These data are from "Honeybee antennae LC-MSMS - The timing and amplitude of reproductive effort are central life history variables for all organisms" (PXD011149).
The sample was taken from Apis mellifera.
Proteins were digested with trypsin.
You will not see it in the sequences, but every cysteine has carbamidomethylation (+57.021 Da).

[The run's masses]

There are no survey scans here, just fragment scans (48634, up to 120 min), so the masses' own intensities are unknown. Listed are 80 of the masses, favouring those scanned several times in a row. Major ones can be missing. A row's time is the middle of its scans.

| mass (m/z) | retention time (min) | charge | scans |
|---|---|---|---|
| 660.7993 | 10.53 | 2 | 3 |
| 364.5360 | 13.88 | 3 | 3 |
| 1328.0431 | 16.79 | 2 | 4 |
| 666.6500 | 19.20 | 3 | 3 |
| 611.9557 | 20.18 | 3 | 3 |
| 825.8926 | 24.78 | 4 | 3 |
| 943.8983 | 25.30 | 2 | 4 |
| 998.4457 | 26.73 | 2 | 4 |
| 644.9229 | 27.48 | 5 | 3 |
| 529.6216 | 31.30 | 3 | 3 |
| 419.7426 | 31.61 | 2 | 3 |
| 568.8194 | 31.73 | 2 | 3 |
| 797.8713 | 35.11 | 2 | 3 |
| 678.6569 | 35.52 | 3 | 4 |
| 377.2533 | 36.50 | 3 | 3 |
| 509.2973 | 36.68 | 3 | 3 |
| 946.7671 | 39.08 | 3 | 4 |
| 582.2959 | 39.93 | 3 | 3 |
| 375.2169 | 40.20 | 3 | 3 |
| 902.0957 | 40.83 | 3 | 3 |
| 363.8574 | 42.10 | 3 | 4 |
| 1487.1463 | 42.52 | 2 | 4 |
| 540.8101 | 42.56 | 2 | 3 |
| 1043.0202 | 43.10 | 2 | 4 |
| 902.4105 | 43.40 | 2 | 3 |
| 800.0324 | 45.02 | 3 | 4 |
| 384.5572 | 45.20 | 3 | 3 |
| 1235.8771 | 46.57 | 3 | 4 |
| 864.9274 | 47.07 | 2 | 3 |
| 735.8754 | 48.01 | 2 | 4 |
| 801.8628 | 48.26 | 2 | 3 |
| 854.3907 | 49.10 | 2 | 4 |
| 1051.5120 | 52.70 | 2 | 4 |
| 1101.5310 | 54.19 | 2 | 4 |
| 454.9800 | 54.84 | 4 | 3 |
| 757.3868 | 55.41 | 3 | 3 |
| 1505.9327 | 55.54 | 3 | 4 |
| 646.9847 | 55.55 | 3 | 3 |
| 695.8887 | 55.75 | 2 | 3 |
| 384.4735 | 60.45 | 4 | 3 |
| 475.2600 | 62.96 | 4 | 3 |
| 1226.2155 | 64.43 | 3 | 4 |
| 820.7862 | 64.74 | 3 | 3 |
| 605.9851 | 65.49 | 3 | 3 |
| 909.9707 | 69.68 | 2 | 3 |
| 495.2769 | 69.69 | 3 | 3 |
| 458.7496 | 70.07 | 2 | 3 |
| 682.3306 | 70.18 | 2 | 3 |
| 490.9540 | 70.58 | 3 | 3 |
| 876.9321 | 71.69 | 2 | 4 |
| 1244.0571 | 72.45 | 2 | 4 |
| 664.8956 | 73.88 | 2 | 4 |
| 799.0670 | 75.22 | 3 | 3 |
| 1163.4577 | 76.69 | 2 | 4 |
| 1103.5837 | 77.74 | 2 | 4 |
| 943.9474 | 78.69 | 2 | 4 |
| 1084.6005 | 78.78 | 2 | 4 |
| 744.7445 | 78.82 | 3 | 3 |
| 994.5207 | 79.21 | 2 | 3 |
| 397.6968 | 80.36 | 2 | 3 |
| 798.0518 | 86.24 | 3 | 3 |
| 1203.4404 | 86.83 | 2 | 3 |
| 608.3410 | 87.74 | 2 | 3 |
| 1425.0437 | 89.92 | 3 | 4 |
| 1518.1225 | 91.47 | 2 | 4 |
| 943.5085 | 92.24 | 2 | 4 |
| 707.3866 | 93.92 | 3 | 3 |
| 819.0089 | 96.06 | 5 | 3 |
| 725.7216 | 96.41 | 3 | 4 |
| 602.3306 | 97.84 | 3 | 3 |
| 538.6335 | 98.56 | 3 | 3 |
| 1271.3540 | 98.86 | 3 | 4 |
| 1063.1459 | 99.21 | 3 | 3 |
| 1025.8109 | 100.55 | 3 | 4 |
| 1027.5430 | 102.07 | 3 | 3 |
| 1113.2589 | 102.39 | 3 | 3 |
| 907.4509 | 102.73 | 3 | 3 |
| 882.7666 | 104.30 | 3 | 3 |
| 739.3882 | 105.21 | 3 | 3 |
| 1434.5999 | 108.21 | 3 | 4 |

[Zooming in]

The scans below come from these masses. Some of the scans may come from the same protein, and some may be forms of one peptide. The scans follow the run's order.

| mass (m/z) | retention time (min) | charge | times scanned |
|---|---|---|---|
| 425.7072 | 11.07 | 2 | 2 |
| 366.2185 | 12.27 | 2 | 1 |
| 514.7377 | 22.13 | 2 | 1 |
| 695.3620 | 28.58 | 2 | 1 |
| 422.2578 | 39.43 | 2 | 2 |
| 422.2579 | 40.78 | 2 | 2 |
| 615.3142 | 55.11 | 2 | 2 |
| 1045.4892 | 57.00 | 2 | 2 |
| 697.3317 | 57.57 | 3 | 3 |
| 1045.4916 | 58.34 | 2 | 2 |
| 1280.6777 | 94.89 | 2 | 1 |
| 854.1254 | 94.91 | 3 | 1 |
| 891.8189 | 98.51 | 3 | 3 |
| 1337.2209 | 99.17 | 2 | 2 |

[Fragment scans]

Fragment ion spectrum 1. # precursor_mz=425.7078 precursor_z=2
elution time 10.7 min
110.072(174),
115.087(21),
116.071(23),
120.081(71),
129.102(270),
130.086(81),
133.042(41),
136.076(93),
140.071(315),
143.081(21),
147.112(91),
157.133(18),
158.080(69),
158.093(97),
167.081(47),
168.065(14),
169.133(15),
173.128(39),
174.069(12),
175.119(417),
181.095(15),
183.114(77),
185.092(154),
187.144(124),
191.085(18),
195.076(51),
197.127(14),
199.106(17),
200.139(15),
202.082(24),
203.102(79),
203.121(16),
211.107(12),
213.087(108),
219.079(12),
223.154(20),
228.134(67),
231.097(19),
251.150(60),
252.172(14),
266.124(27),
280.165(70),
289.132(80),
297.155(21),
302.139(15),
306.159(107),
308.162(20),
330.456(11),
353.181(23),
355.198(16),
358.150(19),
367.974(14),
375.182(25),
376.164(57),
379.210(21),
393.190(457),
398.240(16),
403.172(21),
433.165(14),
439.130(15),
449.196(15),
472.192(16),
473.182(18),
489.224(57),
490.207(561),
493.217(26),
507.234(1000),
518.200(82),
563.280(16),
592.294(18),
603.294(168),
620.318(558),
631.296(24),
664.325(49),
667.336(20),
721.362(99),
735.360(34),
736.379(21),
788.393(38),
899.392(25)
Leading candidate: ETLNSMR 0.99
Source protein: Multifunctional fusion protein (LOC551113, A0A7M7GYT3)
Fragment annotation: 175.119 is y1; 306.159 is y2; 393.190 is y3; 507.234 is y4; 620.318 is y5; 721.362 is y6; 231.097 is b2; 158.093 is y1-NH3; 289.132 is y2-NH3; 375.182 is y3-H2O; 376.164 is y3-NH3; 489.224 is y4-H2O; 490.207 is y4-NH3; 603.294 is y5-NH3; 213.087 is b2-H2O; 203.102 is a2; 191.085 is internal SM-CO; 200.139 is internal LN-CO; 202.082 is internal NS; 219.079 is internal SM; 228.134 is internal LN

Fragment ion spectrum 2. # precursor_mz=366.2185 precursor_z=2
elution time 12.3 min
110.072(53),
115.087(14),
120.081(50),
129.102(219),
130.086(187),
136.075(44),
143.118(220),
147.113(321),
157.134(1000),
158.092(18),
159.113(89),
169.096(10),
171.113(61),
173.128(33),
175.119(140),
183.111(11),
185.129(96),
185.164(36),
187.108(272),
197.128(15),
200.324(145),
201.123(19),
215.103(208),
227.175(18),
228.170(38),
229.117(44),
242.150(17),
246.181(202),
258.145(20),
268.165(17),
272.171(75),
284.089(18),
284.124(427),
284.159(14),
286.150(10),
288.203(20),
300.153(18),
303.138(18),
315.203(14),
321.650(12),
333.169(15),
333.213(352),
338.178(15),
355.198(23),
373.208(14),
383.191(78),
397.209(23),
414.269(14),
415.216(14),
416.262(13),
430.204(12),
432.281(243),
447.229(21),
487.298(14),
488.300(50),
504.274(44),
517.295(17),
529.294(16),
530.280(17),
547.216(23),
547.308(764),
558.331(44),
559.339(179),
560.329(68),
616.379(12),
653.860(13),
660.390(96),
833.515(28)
Leading candidate: AIDVSVK 0.99
Source protein: Multifunctional fusion protein (LOC551113, A0A7M7GYT3)
Fragment annotation: 147.113 is y1; 246.181 is y2; 333.213 is y3; 432.281 is y4; 547.308 is y5; 660.390 is y6; 185.129 is b2; 300.153 is b3; 129.102 is y1-H2O; 130.086 is y1-NH3; 228.170 is y2-H2O; 315.203 is y3-H2O; 414.269 is y4-H2O; 529.294 is y5-H2O; 530.280 is y5-NH3; 157.134 is a2; 159.113 is internal VS-CO; 169.096 is internal VS-H2O; 187.108 is internal VS; 201.123 is internal ID-CO; 215.103 is internal DV; 229.117 is internal ID; 415.216 is internal IDVS

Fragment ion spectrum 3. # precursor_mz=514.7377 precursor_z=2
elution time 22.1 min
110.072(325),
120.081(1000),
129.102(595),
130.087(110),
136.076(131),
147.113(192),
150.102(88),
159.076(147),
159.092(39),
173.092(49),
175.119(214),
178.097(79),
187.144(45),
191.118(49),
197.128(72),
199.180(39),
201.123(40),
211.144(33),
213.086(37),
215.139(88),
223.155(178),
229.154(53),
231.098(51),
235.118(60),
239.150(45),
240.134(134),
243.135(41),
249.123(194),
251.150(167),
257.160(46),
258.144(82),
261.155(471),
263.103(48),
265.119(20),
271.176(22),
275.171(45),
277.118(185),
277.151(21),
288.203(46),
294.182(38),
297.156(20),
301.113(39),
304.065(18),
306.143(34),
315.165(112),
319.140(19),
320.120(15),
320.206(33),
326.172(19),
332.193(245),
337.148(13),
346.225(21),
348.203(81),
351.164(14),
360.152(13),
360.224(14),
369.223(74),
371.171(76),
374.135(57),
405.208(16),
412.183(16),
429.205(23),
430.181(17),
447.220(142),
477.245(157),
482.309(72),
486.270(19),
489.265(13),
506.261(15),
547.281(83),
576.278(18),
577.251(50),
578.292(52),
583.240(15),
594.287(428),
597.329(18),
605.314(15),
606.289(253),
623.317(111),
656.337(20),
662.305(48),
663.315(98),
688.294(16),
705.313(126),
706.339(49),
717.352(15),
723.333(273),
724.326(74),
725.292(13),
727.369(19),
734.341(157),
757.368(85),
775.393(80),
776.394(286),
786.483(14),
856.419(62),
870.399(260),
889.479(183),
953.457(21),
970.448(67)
Leading candidate: SAFEFN[Deamidated]GQK 0.99
Source protein: Multifunctional fusion protein (LOC551113, A0A7M7GYT3)
Fragment annotation: 147.113 is y1; 275.171 is y2; 332.193 is y3; 447.220 is y4; 594.287 is y5; 723.333 is y6; 870.399 is y7; 159.076 is b2; 306.143 is b3; 129.102 is y1-H2O; 130.087 is y1-NH3; 257.160 is y2-H2O; 258.144 is y2-NH3; 315.165 is y3-NH3; 705.313 is y6-H2O; 301.113 is internal N[Deamidated]GQ; 120.081 is immonium F

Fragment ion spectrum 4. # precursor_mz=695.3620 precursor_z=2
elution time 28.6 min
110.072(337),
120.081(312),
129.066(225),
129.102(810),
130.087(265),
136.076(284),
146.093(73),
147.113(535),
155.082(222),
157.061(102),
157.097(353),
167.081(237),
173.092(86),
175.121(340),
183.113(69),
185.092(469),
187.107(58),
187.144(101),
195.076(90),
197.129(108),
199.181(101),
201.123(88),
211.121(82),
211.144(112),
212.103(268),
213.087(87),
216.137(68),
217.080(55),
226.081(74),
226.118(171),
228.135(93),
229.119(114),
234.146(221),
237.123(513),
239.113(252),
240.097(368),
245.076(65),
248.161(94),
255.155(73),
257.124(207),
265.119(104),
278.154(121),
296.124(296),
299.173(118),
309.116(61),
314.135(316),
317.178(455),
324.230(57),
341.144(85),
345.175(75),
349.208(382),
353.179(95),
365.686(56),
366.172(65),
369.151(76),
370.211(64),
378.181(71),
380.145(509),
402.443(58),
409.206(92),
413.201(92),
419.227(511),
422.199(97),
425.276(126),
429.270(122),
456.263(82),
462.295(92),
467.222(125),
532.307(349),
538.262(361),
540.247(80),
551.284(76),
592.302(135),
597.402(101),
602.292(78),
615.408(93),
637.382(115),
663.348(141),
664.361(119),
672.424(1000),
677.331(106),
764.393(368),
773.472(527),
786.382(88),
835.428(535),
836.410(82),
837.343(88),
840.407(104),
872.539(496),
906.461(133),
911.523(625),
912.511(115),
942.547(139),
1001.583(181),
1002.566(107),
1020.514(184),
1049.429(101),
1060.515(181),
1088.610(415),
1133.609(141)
Leading candidate: QQLNAATMLGQSK 0.99
Source protein: Multifunctional fusion protein (LOC551113, A0A7M7GYT3)
Fragment annotation: 147.113 is y1; 234.146 is y2; 419.227 is y4; 532.307 is y5; 663.348 is y6; 764.393 is y7; 835.428 is y8; 906.461 is y9; 1020.514 is y10; 1133.609 is y11; 257.124 is b2; 370.211 is b3; 129.102 is y1-H2O; 130.087 is y1-NH3; 216.137 is y2-H2O; 345.175 is y3-NH3; 239.113 is b2-H2O; 240.097 is b2-NH3; 353.179 is b3-NH3; 467.222 is b4-NH3; 538.262 is b5-NH3; 840.407 is b8-H2O; 299.173 is internal LNA

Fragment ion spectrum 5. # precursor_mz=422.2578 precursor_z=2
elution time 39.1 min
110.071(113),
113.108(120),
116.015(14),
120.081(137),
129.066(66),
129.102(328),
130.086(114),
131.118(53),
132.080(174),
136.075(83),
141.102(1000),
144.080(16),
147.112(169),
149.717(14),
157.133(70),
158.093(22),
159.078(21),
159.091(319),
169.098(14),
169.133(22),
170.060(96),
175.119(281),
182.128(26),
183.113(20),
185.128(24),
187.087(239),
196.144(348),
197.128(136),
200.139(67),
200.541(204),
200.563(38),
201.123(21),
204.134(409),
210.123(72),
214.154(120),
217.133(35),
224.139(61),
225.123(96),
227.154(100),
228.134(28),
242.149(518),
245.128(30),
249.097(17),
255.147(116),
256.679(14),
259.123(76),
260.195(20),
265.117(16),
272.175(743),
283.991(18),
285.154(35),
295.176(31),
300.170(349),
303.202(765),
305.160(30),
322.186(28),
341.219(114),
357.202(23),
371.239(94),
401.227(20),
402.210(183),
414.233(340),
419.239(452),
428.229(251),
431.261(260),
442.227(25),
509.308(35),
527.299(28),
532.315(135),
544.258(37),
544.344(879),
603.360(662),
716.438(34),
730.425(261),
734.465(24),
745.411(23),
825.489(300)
Leading candidate: LWIQVGK 0.99
Source protein: Multifunctional fusion protein (LOC551113, A0A7M7GYT3)
Fragment annotation: 147.112 is y1; 204.134 is y2; 303.202 is y3; 431.261 is y4; 544.344 is y5; 730.425 is y6; 300.170 is b2; 129.102 is y1-H2O; 130.086 is y1-NH3; 414.233 is y4-NH3; 357.202 is y6-NH3++; 272.175 is a2; 285.154 is internal QVG; 341.219 is internal IQV; 428.229 is internal WIQ; 527.299 is internal WIQV; 159.091 is immonium W

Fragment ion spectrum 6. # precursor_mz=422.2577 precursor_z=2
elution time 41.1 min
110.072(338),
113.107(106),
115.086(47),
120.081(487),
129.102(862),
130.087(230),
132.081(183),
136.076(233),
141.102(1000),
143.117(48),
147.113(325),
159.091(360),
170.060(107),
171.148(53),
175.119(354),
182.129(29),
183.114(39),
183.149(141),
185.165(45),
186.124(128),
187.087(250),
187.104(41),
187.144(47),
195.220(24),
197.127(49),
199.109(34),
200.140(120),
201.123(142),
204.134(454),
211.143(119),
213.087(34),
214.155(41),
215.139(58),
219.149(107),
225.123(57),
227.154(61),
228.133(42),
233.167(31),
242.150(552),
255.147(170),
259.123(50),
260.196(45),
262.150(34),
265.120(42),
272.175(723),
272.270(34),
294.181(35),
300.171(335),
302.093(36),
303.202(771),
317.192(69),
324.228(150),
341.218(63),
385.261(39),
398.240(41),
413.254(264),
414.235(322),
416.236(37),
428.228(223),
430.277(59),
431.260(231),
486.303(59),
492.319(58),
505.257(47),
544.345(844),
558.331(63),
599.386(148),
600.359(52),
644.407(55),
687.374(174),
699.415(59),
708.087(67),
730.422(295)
Same precursor as scan 5, but 2 min later. The peaks in common include scan 5's b2, y1, y2, y3, y4, y5 and y6.
Leading candidate: LWIQVGK 0.99
Source protein: Multifunctional fusion protein (LOC551113, A0A7M7GYT3)
Fragment annotation: 147.113 is y1; 204.134 is y2; 303.202 is y3; 431.260 is y4; 544.345 is y5; 730.422 is y6; 300.171 is b2; 413.254 is b3; 129.102 is y1-H2O; 130.087 is y1-NH3; 186.124 is y2-H2O; 414.235 is y4-NH3; 272.175 is a2; 385.261 is a3; 200.140 is internal QV-CO; 214.155 is internal IQ-CO; 228.133 is internal QV; 242.150 is internal IQ; 341.218 is internal IQV; 398.240 is internal IQVG; 428.228 is internal WIQ; 159.091 is immonium W

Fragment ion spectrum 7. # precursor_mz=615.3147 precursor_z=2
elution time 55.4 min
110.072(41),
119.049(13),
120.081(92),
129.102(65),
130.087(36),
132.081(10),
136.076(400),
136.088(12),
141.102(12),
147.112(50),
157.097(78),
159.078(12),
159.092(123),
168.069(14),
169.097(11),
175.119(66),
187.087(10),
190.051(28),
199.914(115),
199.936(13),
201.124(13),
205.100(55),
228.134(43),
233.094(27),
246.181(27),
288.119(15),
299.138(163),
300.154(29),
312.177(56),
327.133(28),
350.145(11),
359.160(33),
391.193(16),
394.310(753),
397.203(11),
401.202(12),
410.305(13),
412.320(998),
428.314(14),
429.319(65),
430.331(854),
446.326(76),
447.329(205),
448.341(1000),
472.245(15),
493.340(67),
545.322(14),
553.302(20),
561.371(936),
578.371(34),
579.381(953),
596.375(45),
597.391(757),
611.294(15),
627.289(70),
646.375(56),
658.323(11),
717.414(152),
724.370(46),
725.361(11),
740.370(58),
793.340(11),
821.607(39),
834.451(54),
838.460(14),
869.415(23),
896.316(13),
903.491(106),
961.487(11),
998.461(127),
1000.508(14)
Leading candidate: YYWATADLVK 0.90
Source protein: Multifunctional fusion protein (LOC551113, A0A7M7GYT3)
Fragment annotation: 147.112 is y1; 246.181 is y2; 545.322 is y5; 646.375 is y6; 717.414 is y7; 903.491 is y8; 327.133 is b2; 129.102 is y1-H2O; 130.087 is y1-NH3; 299.138 is a2; 136.076 is immonium Y; 159.092 is immonium W

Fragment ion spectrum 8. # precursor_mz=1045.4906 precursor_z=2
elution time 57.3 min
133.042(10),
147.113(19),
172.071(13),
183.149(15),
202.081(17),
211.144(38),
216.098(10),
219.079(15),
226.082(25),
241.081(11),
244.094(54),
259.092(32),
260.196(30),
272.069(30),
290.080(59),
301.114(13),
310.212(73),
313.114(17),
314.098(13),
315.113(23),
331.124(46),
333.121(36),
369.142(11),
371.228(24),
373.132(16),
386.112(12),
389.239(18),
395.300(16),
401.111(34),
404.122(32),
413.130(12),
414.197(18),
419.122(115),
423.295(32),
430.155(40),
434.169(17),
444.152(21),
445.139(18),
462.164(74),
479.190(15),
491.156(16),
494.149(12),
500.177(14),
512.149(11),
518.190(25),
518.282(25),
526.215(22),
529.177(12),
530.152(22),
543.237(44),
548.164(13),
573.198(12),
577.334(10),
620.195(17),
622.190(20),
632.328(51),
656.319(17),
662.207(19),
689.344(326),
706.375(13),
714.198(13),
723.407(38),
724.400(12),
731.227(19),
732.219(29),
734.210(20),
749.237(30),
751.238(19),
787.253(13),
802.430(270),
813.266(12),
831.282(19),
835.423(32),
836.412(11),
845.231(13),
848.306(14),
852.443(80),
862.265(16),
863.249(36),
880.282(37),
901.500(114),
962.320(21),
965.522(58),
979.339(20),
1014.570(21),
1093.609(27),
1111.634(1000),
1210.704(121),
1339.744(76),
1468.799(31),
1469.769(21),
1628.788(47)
Leading candidate: MSNECEEVPLVIGNEEIK 0.99
Source protein: Multifunctional fusion protein (LOC551113, A0A7M7GYT3)
Fragment annotation: 147.113 is y1; 260.196 is y2; 389.239 is y3; 518.282 is y4; 632.328 is y5; 689.344 is y6; 802.430 is y7; 901.500 is y8; 1014.570 is y9; 1111.634 is y10; 1210.704 is y11; 1339.744 is y12; 1468.799 is y13; 219.079 is b2; 333.121 is b3; 462.164 is b4; 622.190 is b5; 751.238 is b6; 880.282 is b7; 979.339 is b8; 371.228 is y3-H2O; 315.113 is b3-H2O; 444.152 is b4-H2O; 445.139 is b4-NH3; 734.210 is b6-NH3; 862.265 is b7-H2O; 863.249 is b7-NH3; 962.320 is b8-NH3; 434.169 is a4; 172.071 is internal GN; 183.149 is internal PL-CO; 202.081 is internal SN; 211.144 is internal PL; 216.098 is internal NE-CO; 226.082 is internal NE-H2O; 241.081 is internal EE-H2O; 244.094 is internal NE; 259.092 is internal EE; 272.069 is internal EC-H2O; 290.080 is internal EC; 301.114 is internal GNE; 310.212 is internal VPL; 313.114 is internal SNE-H2O; 331.124 is internal SNE; 373.132 is internal NEE; 386.112 is internal NEC-H2O; 401.111 is internal ECE-H2O; 404.122 is internal NEC; 414.197 is internal IGNE; 419.122 is internal ECE; 423.295 is internal PLVI; 430.155 is internal GNEE; 491.156 is internal SNEC; 518.190 is internal CEEV; 548.164 is internal ECEE; 133.042 is immonium C(cam)

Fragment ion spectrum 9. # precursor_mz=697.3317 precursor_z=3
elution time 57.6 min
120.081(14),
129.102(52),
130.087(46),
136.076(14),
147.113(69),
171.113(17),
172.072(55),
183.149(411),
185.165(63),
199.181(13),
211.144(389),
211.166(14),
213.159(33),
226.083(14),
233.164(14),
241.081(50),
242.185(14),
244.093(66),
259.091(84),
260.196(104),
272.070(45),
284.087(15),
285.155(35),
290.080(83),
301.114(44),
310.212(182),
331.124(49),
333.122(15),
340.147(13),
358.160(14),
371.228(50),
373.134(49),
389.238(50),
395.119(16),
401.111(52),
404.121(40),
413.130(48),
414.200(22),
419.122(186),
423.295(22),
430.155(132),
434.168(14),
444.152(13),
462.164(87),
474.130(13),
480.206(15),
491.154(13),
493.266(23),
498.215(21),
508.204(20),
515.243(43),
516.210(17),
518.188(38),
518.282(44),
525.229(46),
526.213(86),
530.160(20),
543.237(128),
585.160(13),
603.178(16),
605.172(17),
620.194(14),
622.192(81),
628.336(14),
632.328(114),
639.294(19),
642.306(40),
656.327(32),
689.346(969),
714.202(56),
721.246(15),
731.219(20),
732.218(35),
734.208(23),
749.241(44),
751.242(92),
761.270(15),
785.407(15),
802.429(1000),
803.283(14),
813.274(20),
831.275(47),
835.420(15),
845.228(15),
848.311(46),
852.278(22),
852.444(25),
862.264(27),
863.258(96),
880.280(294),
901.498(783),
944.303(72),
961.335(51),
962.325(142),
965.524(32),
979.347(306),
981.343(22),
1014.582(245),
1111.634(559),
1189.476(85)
The same neutral mass as scan 8, in a different charge state and at about the same time. Shared peaks include that scan's y3, y4, y5, y6, y7, y8, y9 and y10.
Leading candidate: MSNECEEVPLVIGNEEIK 0.99
Source protein: Multifunctional fusion protein (LOC551113, A0A7M7GYT3)
Fragment annotation: 147.113 is y1; 260.196 is y2; 389.238 is y3; 518.282 is y4; 632.328 is y5; 689.346 is y6; 802.429 is y7; 901.498 is y8; 1014.582 is y9; 1111.634 is y10; 333.122 is b3; 462.164 is b4; 622.192 is b5; 751.242 is b6; 880.280 is b7; 979.347 is b8; 1189.476 is b10; 129.102 is y1-H2O; 130.087 is y1-NH3; 242.185 is y2-H2O; 371.228 is y3-H2O; 785.407 is y7-NH3; 444.152 is b4-H2O; 605.172 is b5-NH3; 734.208 is b6-NH3; 862.264 is b7-H2O; 863.258 is b7-NH3; 961.335 is b8-H2O; 962.325 is b8-NH3; 434.168 is a4; 171.113 is internal IG; 172.072 is internal GN; 183.149 is internal PL-CO; 185.165 is internal LV-CO; 211.144 is internal PL; 213.159 is internal LV; 226.083 is internal NE-H2O; 241.081 is internal EE-H2O; 244.093 is internal NE; 259.091 is internal EE; 272.070 is internal EC-H2O; 285.155 is internal IGN; 290.080 is internal EC; 301.114 is internal GNE; 310.212 is internal VPL; 331.124 is internal SNE; 340.147 is internal EEV-H2O; 358.160 is internal EEV; 373.134 is internal NEE; 401.111 is internal ECE-H2O; 404.121 is internal NEC; 414.200 is internal IGNE; 419.122 is internal ECE; 423.295 is internal PLVI; 430.155 is internal GNEE; 491.154 is internal SNEC; 518.188 is internal CEEV

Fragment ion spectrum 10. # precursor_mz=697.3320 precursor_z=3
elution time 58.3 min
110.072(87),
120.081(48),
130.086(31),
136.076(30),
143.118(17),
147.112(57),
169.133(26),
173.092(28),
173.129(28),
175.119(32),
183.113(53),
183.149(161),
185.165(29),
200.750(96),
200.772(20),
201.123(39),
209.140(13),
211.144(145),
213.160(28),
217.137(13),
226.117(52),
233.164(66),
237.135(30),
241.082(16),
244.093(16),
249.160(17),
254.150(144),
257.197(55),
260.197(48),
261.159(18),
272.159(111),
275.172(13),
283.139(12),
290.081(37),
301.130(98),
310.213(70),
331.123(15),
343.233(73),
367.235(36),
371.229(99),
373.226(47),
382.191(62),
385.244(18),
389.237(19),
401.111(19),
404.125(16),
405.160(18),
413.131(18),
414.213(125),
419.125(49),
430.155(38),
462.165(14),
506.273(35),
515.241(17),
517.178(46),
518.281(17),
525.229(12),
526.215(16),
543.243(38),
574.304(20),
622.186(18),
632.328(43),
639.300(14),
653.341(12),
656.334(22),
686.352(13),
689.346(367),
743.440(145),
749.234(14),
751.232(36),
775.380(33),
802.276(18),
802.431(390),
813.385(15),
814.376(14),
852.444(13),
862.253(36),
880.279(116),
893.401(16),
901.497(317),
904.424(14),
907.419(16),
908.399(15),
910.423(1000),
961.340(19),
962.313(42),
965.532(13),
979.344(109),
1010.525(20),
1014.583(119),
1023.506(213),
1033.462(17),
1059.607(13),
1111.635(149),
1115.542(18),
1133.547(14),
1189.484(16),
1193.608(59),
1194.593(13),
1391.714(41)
Same precursor as scan 9. The peaks in common include that scan's y3, y4, y5, y6, y7, y8, y9 and y10.
Leading candidate: MSNECEEVPLVIGNEEIK 0.99
Source protein: Multifunctional fusion protein (LOC551113, A0A7M7GYT3)
Fragment annotation: 147.112 is y1; 260.197 is y2; 389.237 is y3; 518.281 is y4; 632.328 is y5; 689.346 is y6; 802.431 is y7; 901.497 is y8; 1014.583 is y9; 1111.635 is y10; 462.165 is b4; 751.232 is b6; 880.279 is b7; 979.344 is b8; 1189.484 is b10; 130.086 is y1-NH3; 371.229 is y3-H2O; 961.340 is b8-H2O; 962.313 is b8-NH3; 310.213 is internal VPL; 331.123 is internal SNE; 401.111 is internal ECE-H2O; 404.125 is internal NEC; 419.125 is internal ECE; 430.155 is internal GNEE

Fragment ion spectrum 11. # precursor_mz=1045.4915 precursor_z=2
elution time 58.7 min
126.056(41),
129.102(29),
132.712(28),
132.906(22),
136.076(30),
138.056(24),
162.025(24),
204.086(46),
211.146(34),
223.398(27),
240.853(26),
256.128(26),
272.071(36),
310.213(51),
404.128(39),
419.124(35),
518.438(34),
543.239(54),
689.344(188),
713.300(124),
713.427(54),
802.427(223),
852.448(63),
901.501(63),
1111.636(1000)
The same precursor as scan 8. The peaks in common include that scan's y6, y7, y8 and y10.
Leading candidate: MSNECEEVPLVIGNEEIK 0.60; else other 0.40
Source protein: Multifunctional fusion protein (LOC551113, A0A7M7GYT3), if the peptide is right
Fragment annotation: 689.344 is y6; 802.427 is y7; 901.501 is y8; 1111.636 is y10; 129.102 is y1-H2O; 310.213 is internal VPL; 419.124 is internal ECE

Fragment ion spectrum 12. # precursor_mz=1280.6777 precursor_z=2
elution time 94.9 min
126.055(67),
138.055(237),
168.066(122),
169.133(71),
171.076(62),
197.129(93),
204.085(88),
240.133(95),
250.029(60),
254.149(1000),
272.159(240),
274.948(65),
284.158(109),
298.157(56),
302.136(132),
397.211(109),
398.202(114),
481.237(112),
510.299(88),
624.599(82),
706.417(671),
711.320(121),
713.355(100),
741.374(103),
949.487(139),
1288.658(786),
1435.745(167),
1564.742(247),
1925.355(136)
Leading candidate: GTIIPVSNTIEFPLENEPVLSYK 0.90
Source protein: Multifunctional fusion protein (LOC551113, A0A7M7GYT3)
Fragment annotation: 397.211 is y3; 510.299 is y4; 706.417 is y6; 949.487 is y8; 1288.658 is y11; 1435.745 is y12; 272.159 is b3; 254.149 is b3-H2O; 169.133 is internal PV-CO; 197.129 is internal PV; 284.158 is internal PVS; 398.202 is internal PVSN

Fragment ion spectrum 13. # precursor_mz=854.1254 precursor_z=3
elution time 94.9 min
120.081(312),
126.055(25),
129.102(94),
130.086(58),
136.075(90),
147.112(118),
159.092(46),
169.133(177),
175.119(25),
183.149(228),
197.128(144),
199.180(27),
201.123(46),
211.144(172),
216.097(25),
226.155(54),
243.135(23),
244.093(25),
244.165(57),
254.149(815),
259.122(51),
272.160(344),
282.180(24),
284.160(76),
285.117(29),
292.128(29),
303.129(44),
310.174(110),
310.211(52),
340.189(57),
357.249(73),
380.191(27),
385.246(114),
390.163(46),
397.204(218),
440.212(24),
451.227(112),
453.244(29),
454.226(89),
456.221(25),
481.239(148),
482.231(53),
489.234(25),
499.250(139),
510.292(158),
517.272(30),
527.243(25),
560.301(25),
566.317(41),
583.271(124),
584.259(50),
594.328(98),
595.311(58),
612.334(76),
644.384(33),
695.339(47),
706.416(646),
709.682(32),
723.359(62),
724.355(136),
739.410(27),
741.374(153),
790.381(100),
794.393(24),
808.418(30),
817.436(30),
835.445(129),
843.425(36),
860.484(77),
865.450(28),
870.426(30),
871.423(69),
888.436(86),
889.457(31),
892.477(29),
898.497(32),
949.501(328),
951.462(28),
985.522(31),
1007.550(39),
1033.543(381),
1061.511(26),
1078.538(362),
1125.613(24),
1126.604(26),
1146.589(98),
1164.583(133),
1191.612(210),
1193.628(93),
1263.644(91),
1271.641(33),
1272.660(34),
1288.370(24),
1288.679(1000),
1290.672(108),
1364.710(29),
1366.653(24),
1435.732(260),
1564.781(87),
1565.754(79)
Same neutral mass as scan 12, at another charge and at about the same time. The peaks in common include that scan's b3, y3, y4, y6, y8, y11 and y12.
Leading candidate: GTIIPVSNTIEFPLENEPVLSYK 0.99
Source protein: Multifunctional fusion protein (LOC551113, A0A7M7GYT3)
Fragment annotation: 147.112 is y1; 310.174 is y2; 397.204 is y3; 510.292 is y4; 706.416 is y6; 835.445 is y7; 949.501 is y8; 1078.538 is y9; 1191.612 is y10; 1288.679 is y11; 1435.732 is y12; 1564.781 is y13; 272.160 is b3; 385.246 is b4; 1125.613 is b11; 1272.660 is b12; 129.102 is y1-H2O; 130.086 is y1-NH3; 817.436 is y7-H2O; 1061.511 is y9-NH3; 1271.641 is y11-NH3; 254.149 is b3-H2O; 244.165 is a3; 357.249 is a4; 169.133 is internal PV-CO; 183.149 is internal IP-CO; 197.128 is internal PV; 201.123 is internal LS; 211.144 is internal IP; 216.097 is internal NT; 243.135 is internal IE; 244.093 is internal EN; 284.160 is internal PVS; 285.117 is internal SNT-H2O; 303.129 is internal SNT; 310.211 is internal IPV; 440.212 is internal NEPV; 454.226 is internal PLEN; 499.250 is internal PVSNT; 583.271 is internal PLENE; 612.334 is internal PVSNTI; 120.081 is immonium F; 136.075 is immonium Y

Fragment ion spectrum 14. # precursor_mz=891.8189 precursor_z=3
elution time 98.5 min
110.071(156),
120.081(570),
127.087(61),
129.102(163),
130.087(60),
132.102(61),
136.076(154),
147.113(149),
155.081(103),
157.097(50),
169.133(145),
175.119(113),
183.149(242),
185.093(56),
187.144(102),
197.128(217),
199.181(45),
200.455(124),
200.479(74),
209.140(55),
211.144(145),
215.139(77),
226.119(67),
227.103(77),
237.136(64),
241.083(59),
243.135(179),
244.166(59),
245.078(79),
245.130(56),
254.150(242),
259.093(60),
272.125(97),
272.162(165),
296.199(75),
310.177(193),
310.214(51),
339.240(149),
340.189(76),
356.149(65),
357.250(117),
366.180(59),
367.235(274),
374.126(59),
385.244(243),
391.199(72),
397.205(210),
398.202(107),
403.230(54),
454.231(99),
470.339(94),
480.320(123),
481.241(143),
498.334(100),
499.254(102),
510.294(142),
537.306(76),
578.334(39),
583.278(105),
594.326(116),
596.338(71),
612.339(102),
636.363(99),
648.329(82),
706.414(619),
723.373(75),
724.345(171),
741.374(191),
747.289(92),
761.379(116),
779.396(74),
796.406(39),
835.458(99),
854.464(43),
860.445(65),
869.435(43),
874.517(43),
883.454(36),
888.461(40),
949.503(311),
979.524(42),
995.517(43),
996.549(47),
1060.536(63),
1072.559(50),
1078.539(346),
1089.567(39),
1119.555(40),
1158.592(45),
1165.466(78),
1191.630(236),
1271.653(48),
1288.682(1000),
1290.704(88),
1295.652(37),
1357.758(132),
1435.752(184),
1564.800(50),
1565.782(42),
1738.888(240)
Against scan 13, the neutral mass is about 113.08 Da heavier. Shared peaks include scan 13's y6, y7, y8, y9, y10, y11, y12 and y13. Moved by the same mass: scan 13's b3 to 385.244 (b4 here), b4 to 498.334 (b5 here).
Leading candidate: LGTIIPVSNTIEFPLENEPVLSYK 0.99
Source protein: Multifunctional fusion protein (LOC551113, A0A7M7GYT3)
Fragment annotation: 147.113 is y1; 310.177 is y2; 397.205 is y3; 510.294 is y4; 706.414 is y6; 835.458 is y7; 949.503 is y8; 1078.539 is y9; 1191.630 is y10; 1288.682 is y11; 1435.752 is y12; 1564.800 is y13; 272.162 is b3; 385.244 is b4; 498.334 is b5; 129.102 is y1-H2O; 130.087 is y1-NH3; 1060.536 is y9-H2O; 1271.653 is y11-NH3; 254.150 is b3-H2O; 367.235 is b4-H2O; 480.320 is b5-H2O; 244.166 is a3; 357.250 is a4; 470.339 is a5; 169.133 is internal PV-CO; 183.149 is internal IP-CO; 187.144 is internal TI-CO; 197.128 is internal PV; 211.144 is internal IP; 215.139 is internal TI; 227.103 is internal EP; 243.135 is internal IE; 245.130 is internal FP; 310.214 is internal IPV; 340.189 is internal PLE; 398.202 is internal PVSN; 454.231 is internal PLEN; 499.254 is internal PVSNT; 583.278 is internal PLENE; 612.339 is internal PVSNTI; 120.081 is immonium F; 136.076 is immonium Y

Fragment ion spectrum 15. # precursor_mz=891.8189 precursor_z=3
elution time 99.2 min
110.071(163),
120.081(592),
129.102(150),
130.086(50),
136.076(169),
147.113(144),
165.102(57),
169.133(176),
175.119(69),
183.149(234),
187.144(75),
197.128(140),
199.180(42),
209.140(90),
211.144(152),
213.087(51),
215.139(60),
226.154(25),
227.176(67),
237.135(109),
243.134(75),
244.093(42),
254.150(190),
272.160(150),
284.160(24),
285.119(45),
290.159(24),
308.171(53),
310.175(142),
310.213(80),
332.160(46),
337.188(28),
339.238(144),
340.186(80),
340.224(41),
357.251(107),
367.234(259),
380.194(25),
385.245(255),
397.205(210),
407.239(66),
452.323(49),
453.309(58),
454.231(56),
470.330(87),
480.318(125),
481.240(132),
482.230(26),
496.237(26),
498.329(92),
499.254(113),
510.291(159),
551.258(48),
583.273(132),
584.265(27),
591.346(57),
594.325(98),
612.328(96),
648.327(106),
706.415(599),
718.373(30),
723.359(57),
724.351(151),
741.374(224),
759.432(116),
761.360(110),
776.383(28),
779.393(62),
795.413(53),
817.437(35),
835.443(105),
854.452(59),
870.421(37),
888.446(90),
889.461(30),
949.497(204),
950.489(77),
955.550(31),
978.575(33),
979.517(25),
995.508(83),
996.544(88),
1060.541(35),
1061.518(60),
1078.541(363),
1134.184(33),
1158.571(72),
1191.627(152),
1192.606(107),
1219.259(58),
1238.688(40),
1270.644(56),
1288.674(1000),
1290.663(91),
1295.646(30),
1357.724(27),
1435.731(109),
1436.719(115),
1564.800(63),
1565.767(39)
The same precursor as scan 14. The peaks in common include scan 14's y6, y7, y8, y9, y10, y11, y12 and y13.
Leading candidate: LGTIIPVSNTIEFPLENEPVLSYK 0.99
Source protein: Multifunctional fusion protein (LOC551113, A0A7M7GYT3)
Fragment annotation: 147.113 is y1; 310.175 is y2; 397.205 is y3; 510.291 is y4; 706.415 is y6; 835.443 is y7; 949.497 is y8; 1078.541 is y9; 1191.627 is y10; 1288.674 is y11; 1435.731 is y12; 718.373 is y12++; 1564.800 is y13; 272.160 is b3; 385.245 is b4; 498.329 is b5; 1238.688 is b12; 129.102 is y1-H2O; 130.086 is y1-NH3; 591.346 is y5-H2O; 817.437 is y7-H2O; 1060.541 is y9-H2O; 1061.518 is y9-NH3; 254.150 is b3-H2O; 367.234 is b4-H2O; 480.318 is b5-H2O; 357.251 is a4; 470.330 is a5; 169.133 is internal PV-CO; 183.149 is internal IP-CO; 187.144 is internal TI-CO; 197.128 is internal PV; 199.180 is internal II-CO; 211.144 is internal IP; 215.139 is internal TI; 227.176 is internal II; 243.134 is internal IE; 244.093 is internal EN; 284.160 is internal PVS; 310.213 is internal IPV; 340.186 is internal PLE; 454.231 is internal PLEN; 583.273 is internal PLENE; 120.081 is immonium F; 136.076 is immonium Y

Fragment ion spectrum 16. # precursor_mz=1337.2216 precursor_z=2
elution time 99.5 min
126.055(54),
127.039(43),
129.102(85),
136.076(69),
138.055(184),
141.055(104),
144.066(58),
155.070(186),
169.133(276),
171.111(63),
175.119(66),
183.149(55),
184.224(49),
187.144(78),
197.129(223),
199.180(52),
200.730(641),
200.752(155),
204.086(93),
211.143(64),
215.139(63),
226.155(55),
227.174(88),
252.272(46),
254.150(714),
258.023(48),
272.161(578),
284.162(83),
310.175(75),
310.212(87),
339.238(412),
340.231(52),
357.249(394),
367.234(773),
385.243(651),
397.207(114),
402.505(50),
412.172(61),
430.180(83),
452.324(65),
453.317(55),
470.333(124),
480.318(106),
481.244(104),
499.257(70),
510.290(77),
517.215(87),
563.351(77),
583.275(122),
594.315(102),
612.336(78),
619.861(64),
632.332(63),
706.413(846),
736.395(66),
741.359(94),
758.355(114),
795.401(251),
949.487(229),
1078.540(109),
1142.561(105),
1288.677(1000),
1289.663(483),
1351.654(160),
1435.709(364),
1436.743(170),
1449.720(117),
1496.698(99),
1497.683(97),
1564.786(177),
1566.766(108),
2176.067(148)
Same neutral mass as scan 14, at another charge. The peaks in common include scan 14's y2, y3, y4, y6, y8, y9, y11 and y13.
Leading candidate: LGTIIPVSNTIEFPLENEPVLSYK 0.90
Source protein: Multifunctional fusion protein (LOC551113, A0A7M7GYT3)
Fragment annotation: 310.175 is y2; 397.207 is y3; 510.290 is y4; 706.413 is y6; 949.487 is y8; 1078.540 is y9; 1288.677 is y11; 1564.786 is y13; 171.111 is b2; 272.161 is b3; 385.243 is b4; 129.102 is y1-H2O; 254.150 is b3-H2O; 367.234 is b4-H2O; 480.318 is b5-H2O; 357.249 is a4; 169.133 is internal PV-CO; 183.149 is internal IP-CO; 187.144 is internal TI-CO; 197.129 is internal PV; 199.180 is internal II-CO; 211.143 is internal IP; 215.139 is internal TI; 227.174 is internal II; 284.162 is internal PVS; 310.212 is internal IPV; 583.275 is internal PLENE; 612.336 is internal PVSNTI; 136.076 is immonium Y

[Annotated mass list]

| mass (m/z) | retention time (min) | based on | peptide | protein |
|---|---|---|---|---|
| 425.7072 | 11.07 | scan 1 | ETLNSMR | Multifunctional fusion protein (A0A7M7GYT3) |
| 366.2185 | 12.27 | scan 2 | AIDVSVK | Multifunctional fusion protein (A0A7M7GYT3) |
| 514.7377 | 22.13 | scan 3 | SAFEFN[Deamidated]GQK | Multifunctional fusion protein (A0A7M7GYT3) |
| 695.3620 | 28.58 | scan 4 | QQLNAATMLGQSK | Multifunctional fusion protein (A0A7M7GYT3) |
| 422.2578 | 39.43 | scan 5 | LWIQVGK | Multifunctional fusion protein (A0A7M7GYT3) |
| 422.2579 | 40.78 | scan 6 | LWIQVGK | Multifunctional fusion protein (A0A7M7GYT3) |
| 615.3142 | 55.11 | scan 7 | YYWATADLVK | Multifunctional fusion protein (A0A7M7GYT3) |
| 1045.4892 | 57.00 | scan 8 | MSNECEEVPLVIGNEEIK | Multifunctional fusion protein (A0A7M7GYT3) |
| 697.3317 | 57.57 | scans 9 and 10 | MSNECEEVPLVIGNEEIK | Multifunctional fusion protein (A0A7M7GYT3) |
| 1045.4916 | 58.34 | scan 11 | MSNECEEVPLVIGNEEIK (uncertain) | Multifunctional fusion protein (A0A7M7GYT3), if the peptide is right |
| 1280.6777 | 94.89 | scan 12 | GTIIPVSNTIEFPLENEPVLSYK | Multifunctional fusion protein (A0A7M7GYT3) |
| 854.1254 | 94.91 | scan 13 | GTIIPVSNTIEFPLENEPVLSYK | Multifunctional fusion protein (A0A7M7GYT3) |
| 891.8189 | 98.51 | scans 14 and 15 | LGTIIPVSNTIEFPLENEPVLSYK | Multifunctional fusion protein (A0A7M7GYT3) |
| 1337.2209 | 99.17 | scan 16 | LGTIIPVSNTIEFPLENEPVLSYK | Multifunctional fusion protein (A0A7M7GYT3) |

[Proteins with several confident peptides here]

- Scans 1, 2, 3, 4, 5, 6, 7, 8, 9, 10, 12, 13, 14, 15 and 16: 9 peptides of Multifunctional fusion protein (LOC551113, A0A7M7GYT3). These scans cover residues 21-44, 60-77, 97-106, 108-114, 144-156, 194-200, 298-304 and 343-351 of its 567 residues. Scan 11 may belong here too.